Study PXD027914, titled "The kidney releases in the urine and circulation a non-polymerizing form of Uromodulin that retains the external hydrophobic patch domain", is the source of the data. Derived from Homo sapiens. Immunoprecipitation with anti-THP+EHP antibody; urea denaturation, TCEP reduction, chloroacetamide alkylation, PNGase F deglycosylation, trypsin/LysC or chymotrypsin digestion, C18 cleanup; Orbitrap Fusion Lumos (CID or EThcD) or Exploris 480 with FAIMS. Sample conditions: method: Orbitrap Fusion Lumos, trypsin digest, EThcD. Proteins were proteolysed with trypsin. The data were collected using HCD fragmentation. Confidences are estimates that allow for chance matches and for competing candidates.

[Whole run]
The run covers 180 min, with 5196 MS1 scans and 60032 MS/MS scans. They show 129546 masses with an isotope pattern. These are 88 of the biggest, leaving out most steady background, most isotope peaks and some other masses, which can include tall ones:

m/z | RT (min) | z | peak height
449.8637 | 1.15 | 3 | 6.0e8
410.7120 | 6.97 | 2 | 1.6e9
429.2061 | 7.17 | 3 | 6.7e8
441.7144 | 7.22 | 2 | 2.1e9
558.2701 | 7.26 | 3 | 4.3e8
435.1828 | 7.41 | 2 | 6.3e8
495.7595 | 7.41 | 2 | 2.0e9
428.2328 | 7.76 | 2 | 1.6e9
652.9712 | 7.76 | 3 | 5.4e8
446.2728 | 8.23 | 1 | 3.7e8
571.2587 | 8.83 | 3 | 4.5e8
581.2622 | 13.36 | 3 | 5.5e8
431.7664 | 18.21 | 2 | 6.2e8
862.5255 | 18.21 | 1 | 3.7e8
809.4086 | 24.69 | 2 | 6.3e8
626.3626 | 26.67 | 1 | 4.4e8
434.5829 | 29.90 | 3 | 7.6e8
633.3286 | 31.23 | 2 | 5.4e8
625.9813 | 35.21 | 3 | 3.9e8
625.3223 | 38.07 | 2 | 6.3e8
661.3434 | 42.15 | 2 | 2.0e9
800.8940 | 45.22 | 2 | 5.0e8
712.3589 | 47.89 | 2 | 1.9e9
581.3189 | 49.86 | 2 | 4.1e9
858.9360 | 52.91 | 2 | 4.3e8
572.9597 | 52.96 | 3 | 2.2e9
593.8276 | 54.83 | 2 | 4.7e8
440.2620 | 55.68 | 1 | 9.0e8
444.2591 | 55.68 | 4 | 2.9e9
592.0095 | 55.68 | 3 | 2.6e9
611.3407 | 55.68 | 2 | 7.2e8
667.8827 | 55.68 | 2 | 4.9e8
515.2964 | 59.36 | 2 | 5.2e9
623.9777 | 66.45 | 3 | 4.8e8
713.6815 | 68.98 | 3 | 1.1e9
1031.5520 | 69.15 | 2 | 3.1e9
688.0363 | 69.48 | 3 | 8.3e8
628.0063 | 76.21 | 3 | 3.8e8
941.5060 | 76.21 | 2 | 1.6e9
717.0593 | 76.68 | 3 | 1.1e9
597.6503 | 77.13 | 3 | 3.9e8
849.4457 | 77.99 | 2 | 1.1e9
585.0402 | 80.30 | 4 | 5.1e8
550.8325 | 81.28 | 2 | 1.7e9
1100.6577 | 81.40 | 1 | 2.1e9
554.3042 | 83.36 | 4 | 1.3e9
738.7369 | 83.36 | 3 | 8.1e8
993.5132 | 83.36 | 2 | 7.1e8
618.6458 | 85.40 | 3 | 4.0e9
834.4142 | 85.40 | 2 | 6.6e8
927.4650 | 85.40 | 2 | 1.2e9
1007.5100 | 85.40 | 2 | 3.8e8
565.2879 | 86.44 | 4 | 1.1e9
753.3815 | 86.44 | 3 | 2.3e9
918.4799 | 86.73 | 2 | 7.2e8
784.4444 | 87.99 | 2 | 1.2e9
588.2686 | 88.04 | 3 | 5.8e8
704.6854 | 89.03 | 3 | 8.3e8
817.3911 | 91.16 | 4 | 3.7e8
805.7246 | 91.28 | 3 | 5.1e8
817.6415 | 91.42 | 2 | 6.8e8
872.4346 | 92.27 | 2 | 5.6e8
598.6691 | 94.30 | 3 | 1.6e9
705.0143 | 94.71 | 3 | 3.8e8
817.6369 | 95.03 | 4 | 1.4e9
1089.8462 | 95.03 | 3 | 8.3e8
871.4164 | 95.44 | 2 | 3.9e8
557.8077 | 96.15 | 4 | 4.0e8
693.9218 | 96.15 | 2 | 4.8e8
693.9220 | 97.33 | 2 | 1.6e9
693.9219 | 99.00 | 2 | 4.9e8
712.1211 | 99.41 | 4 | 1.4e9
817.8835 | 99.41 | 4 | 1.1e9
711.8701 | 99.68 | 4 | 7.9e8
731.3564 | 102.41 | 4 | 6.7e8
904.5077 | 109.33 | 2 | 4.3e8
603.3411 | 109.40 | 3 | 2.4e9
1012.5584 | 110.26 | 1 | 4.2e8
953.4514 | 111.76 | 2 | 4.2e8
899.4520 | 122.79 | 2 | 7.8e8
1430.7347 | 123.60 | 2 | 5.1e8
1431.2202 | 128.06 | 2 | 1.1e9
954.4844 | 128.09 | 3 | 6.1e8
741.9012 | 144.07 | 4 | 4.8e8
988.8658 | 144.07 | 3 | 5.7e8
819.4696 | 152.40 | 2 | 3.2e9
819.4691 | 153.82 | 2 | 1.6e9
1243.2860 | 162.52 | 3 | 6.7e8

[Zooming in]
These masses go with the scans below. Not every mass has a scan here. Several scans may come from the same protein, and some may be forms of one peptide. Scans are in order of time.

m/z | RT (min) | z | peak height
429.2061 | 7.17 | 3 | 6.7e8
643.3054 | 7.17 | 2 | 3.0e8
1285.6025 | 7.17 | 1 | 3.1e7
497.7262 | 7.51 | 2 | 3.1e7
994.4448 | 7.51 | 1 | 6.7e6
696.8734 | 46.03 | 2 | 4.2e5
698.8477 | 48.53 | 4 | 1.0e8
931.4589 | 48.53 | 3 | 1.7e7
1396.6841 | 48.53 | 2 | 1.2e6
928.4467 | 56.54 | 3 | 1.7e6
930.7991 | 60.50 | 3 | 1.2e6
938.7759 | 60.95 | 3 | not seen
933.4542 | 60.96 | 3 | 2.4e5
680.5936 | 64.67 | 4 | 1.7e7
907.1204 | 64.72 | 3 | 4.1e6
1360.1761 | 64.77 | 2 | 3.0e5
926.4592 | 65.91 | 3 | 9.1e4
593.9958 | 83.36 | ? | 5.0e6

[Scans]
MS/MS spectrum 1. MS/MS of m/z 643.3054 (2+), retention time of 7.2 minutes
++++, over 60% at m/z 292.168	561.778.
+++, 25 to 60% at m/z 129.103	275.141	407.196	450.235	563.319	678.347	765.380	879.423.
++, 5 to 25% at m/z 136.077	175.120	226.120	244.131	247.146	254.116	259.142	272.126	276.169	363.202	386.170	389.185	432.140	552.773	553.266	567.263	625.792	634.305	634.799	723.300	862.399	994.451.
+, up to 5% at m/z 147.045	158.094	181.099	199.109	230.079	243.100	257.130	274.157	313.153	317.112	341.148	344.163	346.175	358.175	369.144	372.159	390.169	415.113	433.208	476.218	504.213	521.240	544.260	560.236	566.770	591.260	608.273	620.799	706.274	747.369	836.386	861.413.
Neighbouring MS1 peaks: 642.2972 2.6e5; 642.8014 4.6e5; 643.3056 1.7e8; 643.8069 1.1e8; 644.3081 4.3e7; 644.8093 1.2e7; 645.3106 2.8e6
Fragment matches:
175.120: y1
276.169: y2
363.202: y3
450.235: y4
563.319: y5
678.347: y6
765.380: y7
879.423: y8
994.451: y9
561.778: y10++
292.168: b2
407.196: b3
521.240: b4
608.273: b5
723.300: b6
836.386: b7
158.094: y1-NH3
259.142: y2-NH3
346.175: y3-NH3
433.208: y4-NH3
747.369: y7-H2O
861.413: y8-H2O
862.399: y8-NH3
552.773: y10-H2O++
553.266: y10-NH3++
274.157: b2-H2O
275.141: b2-NH3
389.185: b3-H2O
390.169: b3-NH3
504.213: b4-NH3
706.274: b6-NH3
634.305: precursor-H2O++
634.799: precursor-NH3++
230.079: int(N[Deamidated]N)
244.131: int(KN[Deamidated])
317.112: int(N[Deamidated]NS)
358.175: int(KN[Deamidated]N)
432.140: int(N[Deamidated]NSD)
136.077: Y immonium
Match: YKN[Deamidated]NSDISSTR (confidence 99%)

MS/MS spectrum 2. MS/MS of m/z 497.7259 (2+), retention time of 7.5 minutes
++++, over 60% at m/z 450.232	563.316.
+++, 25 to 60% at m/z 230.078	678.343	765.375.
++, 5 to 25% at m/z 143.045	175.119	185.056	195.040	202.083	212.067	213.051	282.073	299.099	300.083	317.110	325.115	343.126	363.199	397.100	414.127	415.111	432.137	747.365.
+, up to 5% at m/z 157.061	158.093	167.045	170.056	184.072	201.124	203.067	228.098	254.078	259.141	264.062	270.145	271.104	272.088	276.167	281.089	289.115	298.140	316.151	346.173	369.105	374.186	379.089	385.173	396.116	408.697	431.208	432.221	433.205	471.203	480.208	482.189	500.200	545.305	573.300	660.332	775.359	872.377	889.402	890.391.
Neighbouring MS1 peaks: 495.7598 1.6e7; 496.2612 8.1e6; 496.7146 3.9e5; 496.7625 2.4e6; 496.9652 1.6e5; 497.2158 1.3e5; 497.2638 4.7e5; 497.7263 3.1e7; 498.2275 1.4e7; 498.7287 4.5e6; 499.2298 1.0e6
Against scan 1, the neutral mass is about 291.16 Da lighter. Recurring here: scan 1's y1, y2, y3, y4, y5, y6 and y7. Shifted by that mass: scan 1's b4 to 230.078 (b2 here), b5 to 317.110 (b3 here), b6 to 432.137 (b4 here).
Fragment matches:
175.119: y1
276.167: y2
363.199: y3
450.232: y4
563.316: y5
678.343: y6
765.375: y7
230.078: b2
317.110: b3
432.137: b4
158.093: y1-NH3
259.141: y2-NH3
346.173: y3-NH3
432.221: y4-H2O
433.205: y4-NH3
545.305: y5-H2O
660.332: y6-H2O
747.365: y7-H2O
374.186: y7-H2O++
431.208: y8-H2O++
212.067: b2-H2O
213.051: b2-NH3
299.099: b3-H2O
300.083: b3-NH3
414.127: b4-H2O
415.111: b4-NH3
202.083: a2
289.115: a3
185.056: int(SD-H2O)
201.124: int(IS)
203.067: int(SD)
298.140: int(SDI-H2O)
316.151: int(SDI)
Match: N[Deamidated]NSDISSTR (confidence 95%); or NN[Deamidated]SDISSTR (confidence 5%)
The doubt is over which residue is modified.

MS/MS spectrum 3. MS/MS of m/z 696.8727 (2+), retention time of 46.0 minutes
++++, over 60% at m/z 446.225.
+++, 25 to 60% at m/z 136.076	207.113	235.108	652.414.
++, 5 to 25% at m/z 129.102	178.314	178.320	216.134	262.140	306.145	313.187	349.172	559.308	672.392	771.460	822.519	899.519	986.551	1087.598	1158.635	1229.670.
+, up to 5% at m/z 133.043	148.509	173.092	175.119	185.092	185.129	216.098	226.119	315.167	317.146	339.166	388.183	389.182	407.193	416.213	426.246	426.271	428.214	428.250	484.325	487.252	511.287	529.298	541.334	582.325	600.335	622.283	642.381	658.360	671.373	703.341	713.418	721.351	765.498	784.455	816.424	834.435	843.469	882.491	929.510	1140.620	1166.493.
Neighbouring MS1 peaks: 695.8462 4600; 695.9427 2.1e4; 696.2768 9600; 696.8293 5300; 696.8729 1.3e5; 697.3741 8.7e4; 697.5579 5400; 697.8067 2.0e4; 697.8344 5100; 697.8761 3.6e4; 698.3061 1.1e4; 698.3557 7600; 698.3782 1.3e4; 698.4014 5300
Fragment matches:
262.140: y2
349.172: y3
446.225: y4
559.308: y5
672.392: y6
771.460: y7
899.519: y8
986.551: y9
1087.598: y10
1158.635: y11
1229.670: y12
235.108: b2
306.145: b3
407.193: b4
622.283: b6
721.351: b7
834.435: b8
428.214: y4-H2O
882.491: y8-NH3
1140.620: y11-H2O
389.182: b4-H2O
703.341: b7-H2O
816.424: b8-H2O
929.510: b9-H2O
207.113: a2
173.092: int(AT)
185.092: int(PS)
216.098: int(SQ)
216.134: int(SK)
313.187: int(PSK)
315.167: int(SQV)
317.146: int(TSQ)
388.183: int(ATSQ)
416.213: int(TSQV)
426.271: int(LPSK)
428.250: int(SQVL)
136.076: Y immonium
Match: YAATSQVLLPSKD (confidence 99%)

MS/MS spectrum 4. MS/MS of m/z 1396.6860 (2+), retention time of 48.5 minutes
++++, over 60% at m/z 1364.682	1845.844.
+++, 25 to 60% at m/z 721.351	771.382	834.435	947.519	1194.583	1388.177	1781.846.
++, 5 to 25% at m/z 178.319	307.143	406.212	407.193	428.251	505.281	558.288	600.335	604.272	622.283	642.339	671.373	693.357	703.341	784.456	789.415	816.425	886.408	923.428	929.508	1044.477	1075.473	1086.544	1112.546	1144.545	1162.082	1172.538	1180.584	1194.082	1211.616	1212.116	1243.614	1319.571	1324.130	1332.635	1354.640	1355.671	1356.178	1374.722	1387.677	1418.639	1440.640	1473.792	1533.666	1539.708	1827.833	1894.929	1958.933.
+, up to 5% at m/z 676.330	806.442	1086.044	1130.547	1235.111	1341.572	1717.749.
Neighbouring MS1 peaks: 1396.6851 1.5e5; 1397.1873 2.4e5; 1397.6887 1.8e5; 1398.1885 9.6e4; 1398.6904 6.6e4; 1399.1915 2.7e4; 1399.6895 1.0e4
Compared with scan 3, the neutral mass is about 1399.63 Da heavier. The peaks in common include that scan's b4, b6, b7 and b8. Moved by the same mass: that scan's y4 to 1845.844 (y16 here), y5 to 1958.933 (y17 here).
Fragment matches:
307.143: y2
406.212: y3
505.281: y4
642.339: y5
771.382: y6
886.408: y7
1044.477: y9
1172.538: y10
1319.571: y11
1418.639: y12
1533.666: y13
1845.844: y16
923.428: y16++
1958.933: y17
1086.044: y19++
407.193: b4
622.283: b6
721.351: b7
834.435: b8
947.519: b9
1374.722: b13
1473.792: b14
1144.545: b21++
1194.082: b22++
1243.614: b23++
1354.640: y12-CH4SO
1781.846: y16-CH4SO
1827.833: y16-H2O
1894.929: y17-CH4SO
604.272: b6-H2O
703.341: b7-H2O
816.425: b8-H2O
929.508: b9-H2O
1235.111: b23-NH3++
693.357: a7
806.442: a8
1364.682: precursor-CH4SO++
1387.677: precursor-H2O++
1388.177: precursor-NH3++
428.251: int(SQVL)
1086.544: y19++ 13C
1194.583: b22++ 13C
Match: YAATSQVLLPSKDVM[Oxidation]QGTDEHVVC[Carbamidomethyl]K (confidence 99%)

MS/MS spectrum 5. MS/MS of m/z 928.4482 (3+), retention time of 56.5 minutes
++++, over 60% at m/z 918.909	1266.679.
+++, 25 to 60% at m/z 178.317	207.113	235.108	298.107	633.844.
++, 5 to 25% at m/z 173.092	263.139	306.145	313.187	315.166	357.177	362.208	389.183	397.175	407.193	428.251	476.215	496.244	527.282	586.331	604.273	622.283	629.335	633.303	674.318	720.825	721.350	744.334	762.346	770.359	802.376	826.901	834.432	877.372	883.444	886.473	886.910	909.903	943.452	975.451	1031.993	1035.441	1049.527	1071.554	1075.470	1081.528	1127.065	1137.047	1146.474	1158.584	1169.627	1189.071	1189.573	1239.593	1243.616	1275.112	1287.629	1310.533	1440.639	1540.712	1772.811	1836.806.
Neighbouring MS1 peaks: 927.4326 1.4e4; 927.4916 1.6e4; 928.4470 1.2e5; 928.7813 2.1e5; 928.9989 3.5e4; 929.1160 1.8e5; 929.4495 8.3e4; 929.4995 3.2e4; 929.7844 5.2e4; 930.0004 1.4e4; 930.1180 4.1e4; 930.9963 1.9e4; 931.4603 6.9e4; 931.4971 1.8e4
Compared with scan 4, this peptide measures about 9.03 Da lighter. The peaks in common include that scan's b4, b6, b7, b8 and b23++. Shifted by that mass: scan 4's y2 to 298.107, y3 to 397.175, y4 to 496.244, y5 to 633.303, y6 to 762.346.
Fragment matches:
298.107: y2
397.175: y3
496.244: y4
633.303: y5
762.346: y6
877.372: y7
1035.441: y9
1310.533: y11
1836.806: y16
918.909: y16++
975.451: y17++
1031.993: y18++
1081.528: y19++
1189.071: y21++
1239.593: y22++
1275.112: y23++
235.108: b2
306.145: b3
407.193: b4
622.283: b6
721.350: b7
834.432: b8
1243.616: b23++
744.334: y6-H2O
1146.474: y10-NH3
1772.811: y16-CH4SO
886.910: y16-CH4SO++
909.903: y16-H2O++
943.452: y17-CH4SO++
1049.527: y19-CH4SO++
1137.047: y20-NH3++
389.183: b4-H2O
476.215: b5-H2O
604.273: b6-H2O
207.113: a2
173.092: int(AT)
313.187: int(PSK)
315.166: int(SQV)
428.251: int(SQVL)
527.282: int(PSKDV)
674.318: int(PSKDVM[Oxidation])
1189.573: y21++ 13C
Match: YAATSQVLLPSKDVM[Oxidation]QGTDEHVVC[Trioxidation]K (confidence 90%)

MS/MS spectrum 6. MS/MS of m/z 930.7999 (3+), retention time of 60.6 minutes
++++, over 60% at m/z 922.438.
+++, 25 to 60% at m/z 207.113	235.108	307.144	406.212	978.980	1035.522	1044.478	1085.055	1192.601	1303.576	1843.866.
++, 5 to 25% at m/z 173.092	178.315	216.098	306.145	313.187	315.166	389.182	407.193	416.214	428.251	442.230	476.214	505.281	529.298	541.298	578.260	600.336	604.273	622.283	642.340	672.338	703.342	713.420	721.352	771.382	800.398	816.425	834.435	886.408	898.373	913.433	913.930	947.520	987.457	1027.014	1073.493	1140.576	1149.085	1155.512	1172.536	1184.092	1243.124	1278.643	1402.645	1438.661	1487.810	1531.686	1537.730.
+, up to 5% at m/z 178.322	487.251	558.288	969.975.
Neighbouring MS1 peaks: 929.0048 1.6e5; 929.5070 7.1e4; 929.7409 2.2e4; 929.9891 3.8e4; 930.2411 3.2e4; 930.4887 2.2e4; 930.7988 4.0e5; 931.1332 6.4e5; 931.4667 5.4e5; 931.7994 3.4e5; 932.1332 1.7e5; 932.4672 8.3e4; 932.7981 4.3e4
Fragment matches: no assignments
Match: none found

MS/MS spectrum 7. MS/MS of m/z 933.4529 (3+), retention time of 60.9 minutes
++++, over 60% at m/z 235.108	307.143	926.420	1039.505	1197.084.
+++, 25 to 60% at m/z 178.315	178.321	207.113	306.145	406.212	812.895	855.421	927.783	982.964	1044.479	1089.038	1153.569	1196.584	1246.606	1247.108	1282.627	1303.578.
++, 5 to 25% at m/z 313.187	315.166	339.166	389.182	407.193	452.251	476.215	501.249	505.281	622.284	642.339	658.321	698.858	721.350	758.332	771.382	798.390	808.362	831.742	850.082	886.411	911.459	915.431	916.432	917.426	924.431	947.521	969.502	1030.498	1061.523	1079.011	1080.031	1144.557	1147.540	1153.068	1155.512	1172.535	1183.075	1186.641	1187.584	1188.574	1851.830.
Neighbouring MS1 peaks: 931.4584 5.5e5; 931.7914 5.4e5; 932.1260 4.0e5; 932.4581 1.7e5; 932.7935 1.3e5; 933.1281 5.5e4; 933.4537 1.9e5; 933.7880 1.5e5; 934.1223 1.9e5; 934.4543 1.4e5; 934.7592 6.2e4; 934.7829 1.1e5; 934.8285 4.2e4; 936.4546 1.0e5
Compared with scan 4, this peptide measures about 5.98 Da heavier. Shared peaks include that scan's y2, y3, y4, y5, y6, y7, y9 and y10. Moved by the same mass, divided by the ion's charge: scan 4's b21++ to 1147.540, b22++ to 1197.084, b23++ to 1246.606, y16 to 1851.830, y16++ to 926.420.
Fragment matches:
307.143: y2
406.212: y3
505.281: y4
642.339: y5
771.382: y6
886.411: y7
1044.479: y9
1172.535: y10
1303.578: y11
1851.830: y16
926.420: y16++
982.964: y17++
1039.505: y18++
1089.038: y19++
1153.068: y20++
1196.584: y21++
1247.108: y22++
831.742: y22+++
1282.627: y23++
855.421: y23+++
235.108: b2
306.145: b3
407.193: b4
622.284: b6
721.350: b7
947.521: b9
698.858: b13++
1079.011: b20++
1147.540: b21++
1197.084: b22++
1246.606: b23++
1155.512: y10-NH3
1030.498: y18-H2O++
1080.031: y19-H2O++
1144.557: y20-NH3++
1187.584: y21-H2O++
389.182: b4-H2O
476.215: b5-H2O
207.113: a2
927.783: precursor-NH3+++
313.187: int(PSK)
315.166: int(SQV)
1153.569: y20++ 13C
Match: YAATSQVLLPSKDVMQGTDEHVVC[Carbamidomethyl]K plus a sodium ion in place of a proton (+21.982 Da), site not determined (confidence 90%)

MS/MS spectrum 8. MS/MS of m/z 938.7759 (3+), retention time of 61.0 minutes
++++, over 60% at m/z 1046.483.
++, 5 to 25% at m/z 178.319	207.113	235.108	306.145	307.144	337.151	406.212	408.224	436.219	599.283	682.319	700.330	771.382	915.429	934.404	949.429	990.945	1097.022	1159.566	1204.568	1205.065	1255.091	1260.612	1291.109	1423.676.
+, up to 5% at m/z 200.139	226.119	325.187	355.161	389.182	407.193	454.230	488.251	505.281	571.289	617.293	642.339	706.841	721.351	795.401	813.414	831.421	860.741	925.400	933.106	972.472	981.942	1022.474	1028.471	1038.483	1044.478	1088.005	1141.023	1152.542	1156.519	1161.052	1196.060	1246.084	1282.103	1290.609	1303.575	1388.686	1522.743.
Compared with scan 7, the neutral mass is about 15.97 Da heavier. Shared peaks include that scan's b7, y2, y3, y4, y5, y6, y9 and y11. Shifted by that mass, divided by the ion's charge: scan 7's b13++ to 706.841, b22++ to 1205.065, y16++ to 934.404, y17++ to 990.945, y19++ to 1097.022.
Fragment matches:
307.144: y2
406.212: y3
505.281: y4
642.339: y5
771.382: y6
1044.478: y9
1303.575: y11
934.404: y16++
990.945: y17++
1097.022: y19++
1161.052: y20++
1204.568: y21++
1255.091: y22++
1290.609: y23++
860.741: y23+++
235.108: b2
306.145: b3
407.193: b4
721.351: b7
706.841: b13++
1022.474: b19++
1205.065: b22++
488.251: y4-NH3
925.400: y16-H2O++
981.942: y17-H2O++
1038.483: y18-H2O++
1152.542: y20-NH3++
1282.103: y23-NH3++
389.182: b4-H2O
1196.060: b22-H2O++
1246.084: b23-NH3++
207.113: a2
933.106: precursor-NH3+++
1291.109: y23++ 13C
Match: YAATSQVLLPSKDVMQGTDEHVVC[Carbamidomethyl]K + a calcium ion in place of two protons (+37.947 Da) (site open) (confidence 90%)

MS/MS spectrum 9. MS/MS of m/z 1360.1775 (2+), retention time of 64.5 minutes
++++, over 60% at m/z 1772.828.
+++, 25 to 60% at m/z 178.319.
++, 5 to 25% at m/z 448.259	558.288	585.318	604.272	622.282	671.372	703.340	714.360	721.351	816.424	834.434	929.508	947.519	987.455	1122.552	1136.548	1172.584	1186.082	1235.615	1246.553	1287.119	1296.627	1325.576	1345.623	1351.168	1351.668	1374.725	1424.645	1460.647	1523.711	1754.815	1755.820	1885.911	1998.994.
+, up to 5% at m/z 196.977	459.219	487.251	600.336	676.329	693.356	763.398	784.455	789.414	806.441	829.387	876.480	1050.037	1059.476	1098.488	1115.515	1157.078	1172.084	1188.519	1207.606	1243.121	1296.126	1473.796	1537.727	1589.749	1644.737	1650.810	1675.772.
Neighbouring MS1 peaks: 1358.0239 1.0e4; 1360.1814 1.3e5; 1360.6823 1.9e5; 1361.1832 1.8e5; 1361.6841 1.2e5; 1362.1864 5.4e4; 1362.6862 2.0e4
Against scan 4, the neutral mass is about 73.02 Da lighter. The peaks in common include that scan's b6, b7, b8, b9, b13 and b14. Shifted by that mass: scan 4's y11 to 1246.553, y12 to 1345.623, y13 to 1460.647, y16 to 1772.828, y17 to 1885.911.
Fragment matches:
448.259: y4
585.318: y5
714.360: y6
829.387: y7
987.455: y9
1115.515: y10
1246.553: y11
1345.623: y12
1460.647: y13
1675.772: y15
1772.828: y16
1885.911: y17
1998.994: y18
1157.078: y21++
1207.606: y22++
1243.121: y23++
622.282: b6
721.351: b7
834.434: b8
947.519: b9
1374.725: b13
1473.796: b14
1136.548: b21++
1186.082: b22++
1235.615: b23++
1287.119: b24++
1098.488: y10-NH3
1754.815: y16-H2O
604.272: b6-H2O
703.340: b7-H2O
816.424: b8-H2O
929.508: b9-H2O
693.356: a7
806.441: a8
1351.168: precursor-H2O++
1351.668: precursor-NH3++
1755.820: y16-H2O 13C
Match: YAATSQVLLPSKDVMQGTDEHVVCK (confidence 99%)

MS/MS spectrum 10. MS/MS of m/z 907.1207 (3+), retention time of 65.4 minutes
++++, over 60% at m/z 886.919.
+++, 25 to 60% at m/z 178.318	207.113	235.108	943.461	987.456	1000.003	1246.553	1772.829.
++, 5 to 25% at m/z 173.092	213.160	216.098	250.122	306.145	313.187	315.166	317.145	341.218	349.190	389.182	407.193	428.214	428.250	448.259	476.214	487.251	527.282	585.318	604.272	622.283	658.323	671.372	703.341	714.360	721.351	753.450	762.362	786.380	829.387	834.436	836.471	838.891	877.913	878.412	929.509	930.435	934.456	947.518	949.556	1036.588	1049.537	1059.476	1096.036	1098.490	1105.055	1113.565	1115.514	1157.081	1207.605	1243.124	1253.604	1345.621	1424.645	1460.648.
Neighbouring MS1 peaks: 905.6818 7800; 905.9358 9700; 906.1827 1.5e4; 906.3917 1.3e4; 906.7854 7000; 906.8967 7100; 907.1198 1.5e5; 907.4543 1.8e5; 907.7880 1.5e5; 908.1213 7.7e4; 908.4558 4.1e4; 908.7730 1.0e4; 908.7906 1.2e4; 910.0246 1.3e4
The same neutral mass as scan 9, at another charge. The peaks in common include scan 9's y10, y11, y12, y13, y16, y21++, y22++ and y23++.
Fragment matches:
250.122: y2
349.190: y3
448.259: y4
585.318: y5
714.360: y6
829.387: y7
930.435: y8
987.456: y9
1115.514: y10
1246.553: y11
1345.621: y12
1460.648: y13
1772.829: y16
886.919: y16++
943.461: y17++
1000.003: y18++
1049.537: y19++
1113.565: y20++
1157.081: y21++
1207.605: y22++
1243.124: y23++
235.108: b2
306.145: b3
407.193: b4
622.283: b6
721.351: b7
834.436: b8
947.518: b9
1098.490: y10-NH3
877.913: y16-H2O++
878.412: y16-NH3++
934.456: y17-H2O++
1105.055: y20-NH3++
389.182: b4-H2O
476.214: b5-H2O
604.272: b6-H2O
703.341: b7-H2O
929.509: b9-H2O
207.113: a2
173.092: int(AT)
213.160: int(VL)
216.098: int(SQ)
313.187: int(PSK)
315.166: int(SQV)
317.145: int(TSQ)
341.218: int(QVL)
428.214: int(PSKD)
428.250: int(SQVL)
527.282: int(PSKDV)
658.323: int(PSKDVM)
Match: YAATSQVLLPSKDVMQGTDEHVVCK (confidence 99%)

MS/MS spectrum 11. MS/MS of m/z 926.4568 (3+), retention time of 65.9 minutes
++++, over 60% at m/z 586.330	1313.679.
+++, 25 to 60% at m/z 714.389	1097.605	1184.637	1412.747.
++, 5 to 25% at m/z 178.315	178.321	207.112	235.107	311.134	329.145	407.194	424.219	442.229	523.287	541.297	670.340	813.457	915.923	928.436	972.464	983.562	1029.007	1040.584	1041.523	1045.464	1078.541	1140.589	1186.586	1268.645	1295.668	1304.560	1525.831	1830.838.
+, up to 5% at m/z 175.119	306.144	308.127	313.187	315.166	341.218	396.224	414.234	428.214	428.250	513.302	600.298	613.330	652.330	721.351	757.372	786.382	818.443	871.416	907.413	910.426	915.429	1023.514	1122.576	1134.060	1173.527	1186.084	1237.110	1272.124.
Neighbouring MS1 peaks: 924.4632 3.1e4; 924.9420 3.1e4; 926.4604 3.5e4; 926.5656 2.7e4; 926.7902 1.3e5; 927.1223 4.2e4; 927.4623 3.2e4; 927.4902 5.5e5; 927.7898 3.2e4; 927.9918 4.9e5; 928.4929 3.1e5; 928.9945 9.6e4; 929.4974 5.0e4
Fragment matches: no assignments
Match: unassigned

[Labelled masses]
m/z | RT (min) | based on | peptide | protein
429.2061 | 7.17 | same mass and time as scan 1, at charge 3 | YKN[Deamidated]NSDISSTR | IGHM
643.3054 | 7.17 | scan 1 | YKN[Deamidated]NSDISSTR | IGHM
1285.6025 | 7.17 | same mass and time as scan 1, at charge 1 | YKN[Deamidated]NSDISSTR | IGHM
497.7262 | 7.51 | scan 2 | N[Deamidated]NSDISSTR (site uncertain) | IGHM
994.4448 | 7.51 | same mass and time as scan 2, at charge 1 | N[Deamidated]NSDISSTR (site uncertain) | IGHM
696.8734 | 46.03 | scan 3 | YAATSQVLLPSKD | IGHM (or a close relative)
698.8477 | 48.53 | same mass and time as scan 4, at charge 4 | YAATSQVLLPSKDVM[Oxidation]QGTDEHVVC[Carbamidomethyl]K | IGHM
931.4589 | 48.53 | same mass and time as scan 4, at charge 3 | YAATSQVLLPSKDVM[Oxidation]QGTDEHVVC[Carbamidomethyl]K | IGHM
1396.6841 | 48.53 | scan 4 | YAATSQVLLPSKDVM[Oxidation]QGTDEHVVC[Carbamidomethyl]K | IGHM
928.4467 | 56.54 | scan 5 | YAATSQVLLPSKDVM[Oxidation]QGTDEHVVC[Trioxidation]K | IGHM
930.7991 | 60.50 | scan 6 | no label | -
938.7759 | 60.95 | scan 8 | YAATSQVLLPSKDVMQGTDEHVVC[Carbamidomethyl]K + a calcium ion in place of two protons (+37.947 Da) (site open) | IGHM
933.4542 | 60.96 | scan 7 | YAATSQVLLPSKDVMQGTDEHVVC[Carbamidomethyl]K, carrying a sodium ion in place of a proton (+21.982 Da) at an undetermined site | IGHM
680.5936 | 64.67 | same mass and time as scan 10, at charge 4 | YAATSQVLLPSKDVMQGTDEHVVCK | IGHM
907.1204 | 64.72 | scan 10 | YAATSQVLLPSKDVMQGTDEHVVCK | IGHM
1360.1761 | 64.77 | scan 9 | YAATSQVLLPSKDVMQGTDEHVVCK | IGHM
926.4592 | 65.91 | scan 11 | no label | -
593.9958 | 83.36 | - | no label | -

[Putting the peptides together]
- Scans 1, 2, 3, 4, 5, 7, 8, 9 and 10: 4 peptides of Immunoglobulin heavy constant mu (IGHM, P01871). These scans cover residues 44-54 and 65-89 of its 474 residues. 1 of the peptides could also come from a close relative.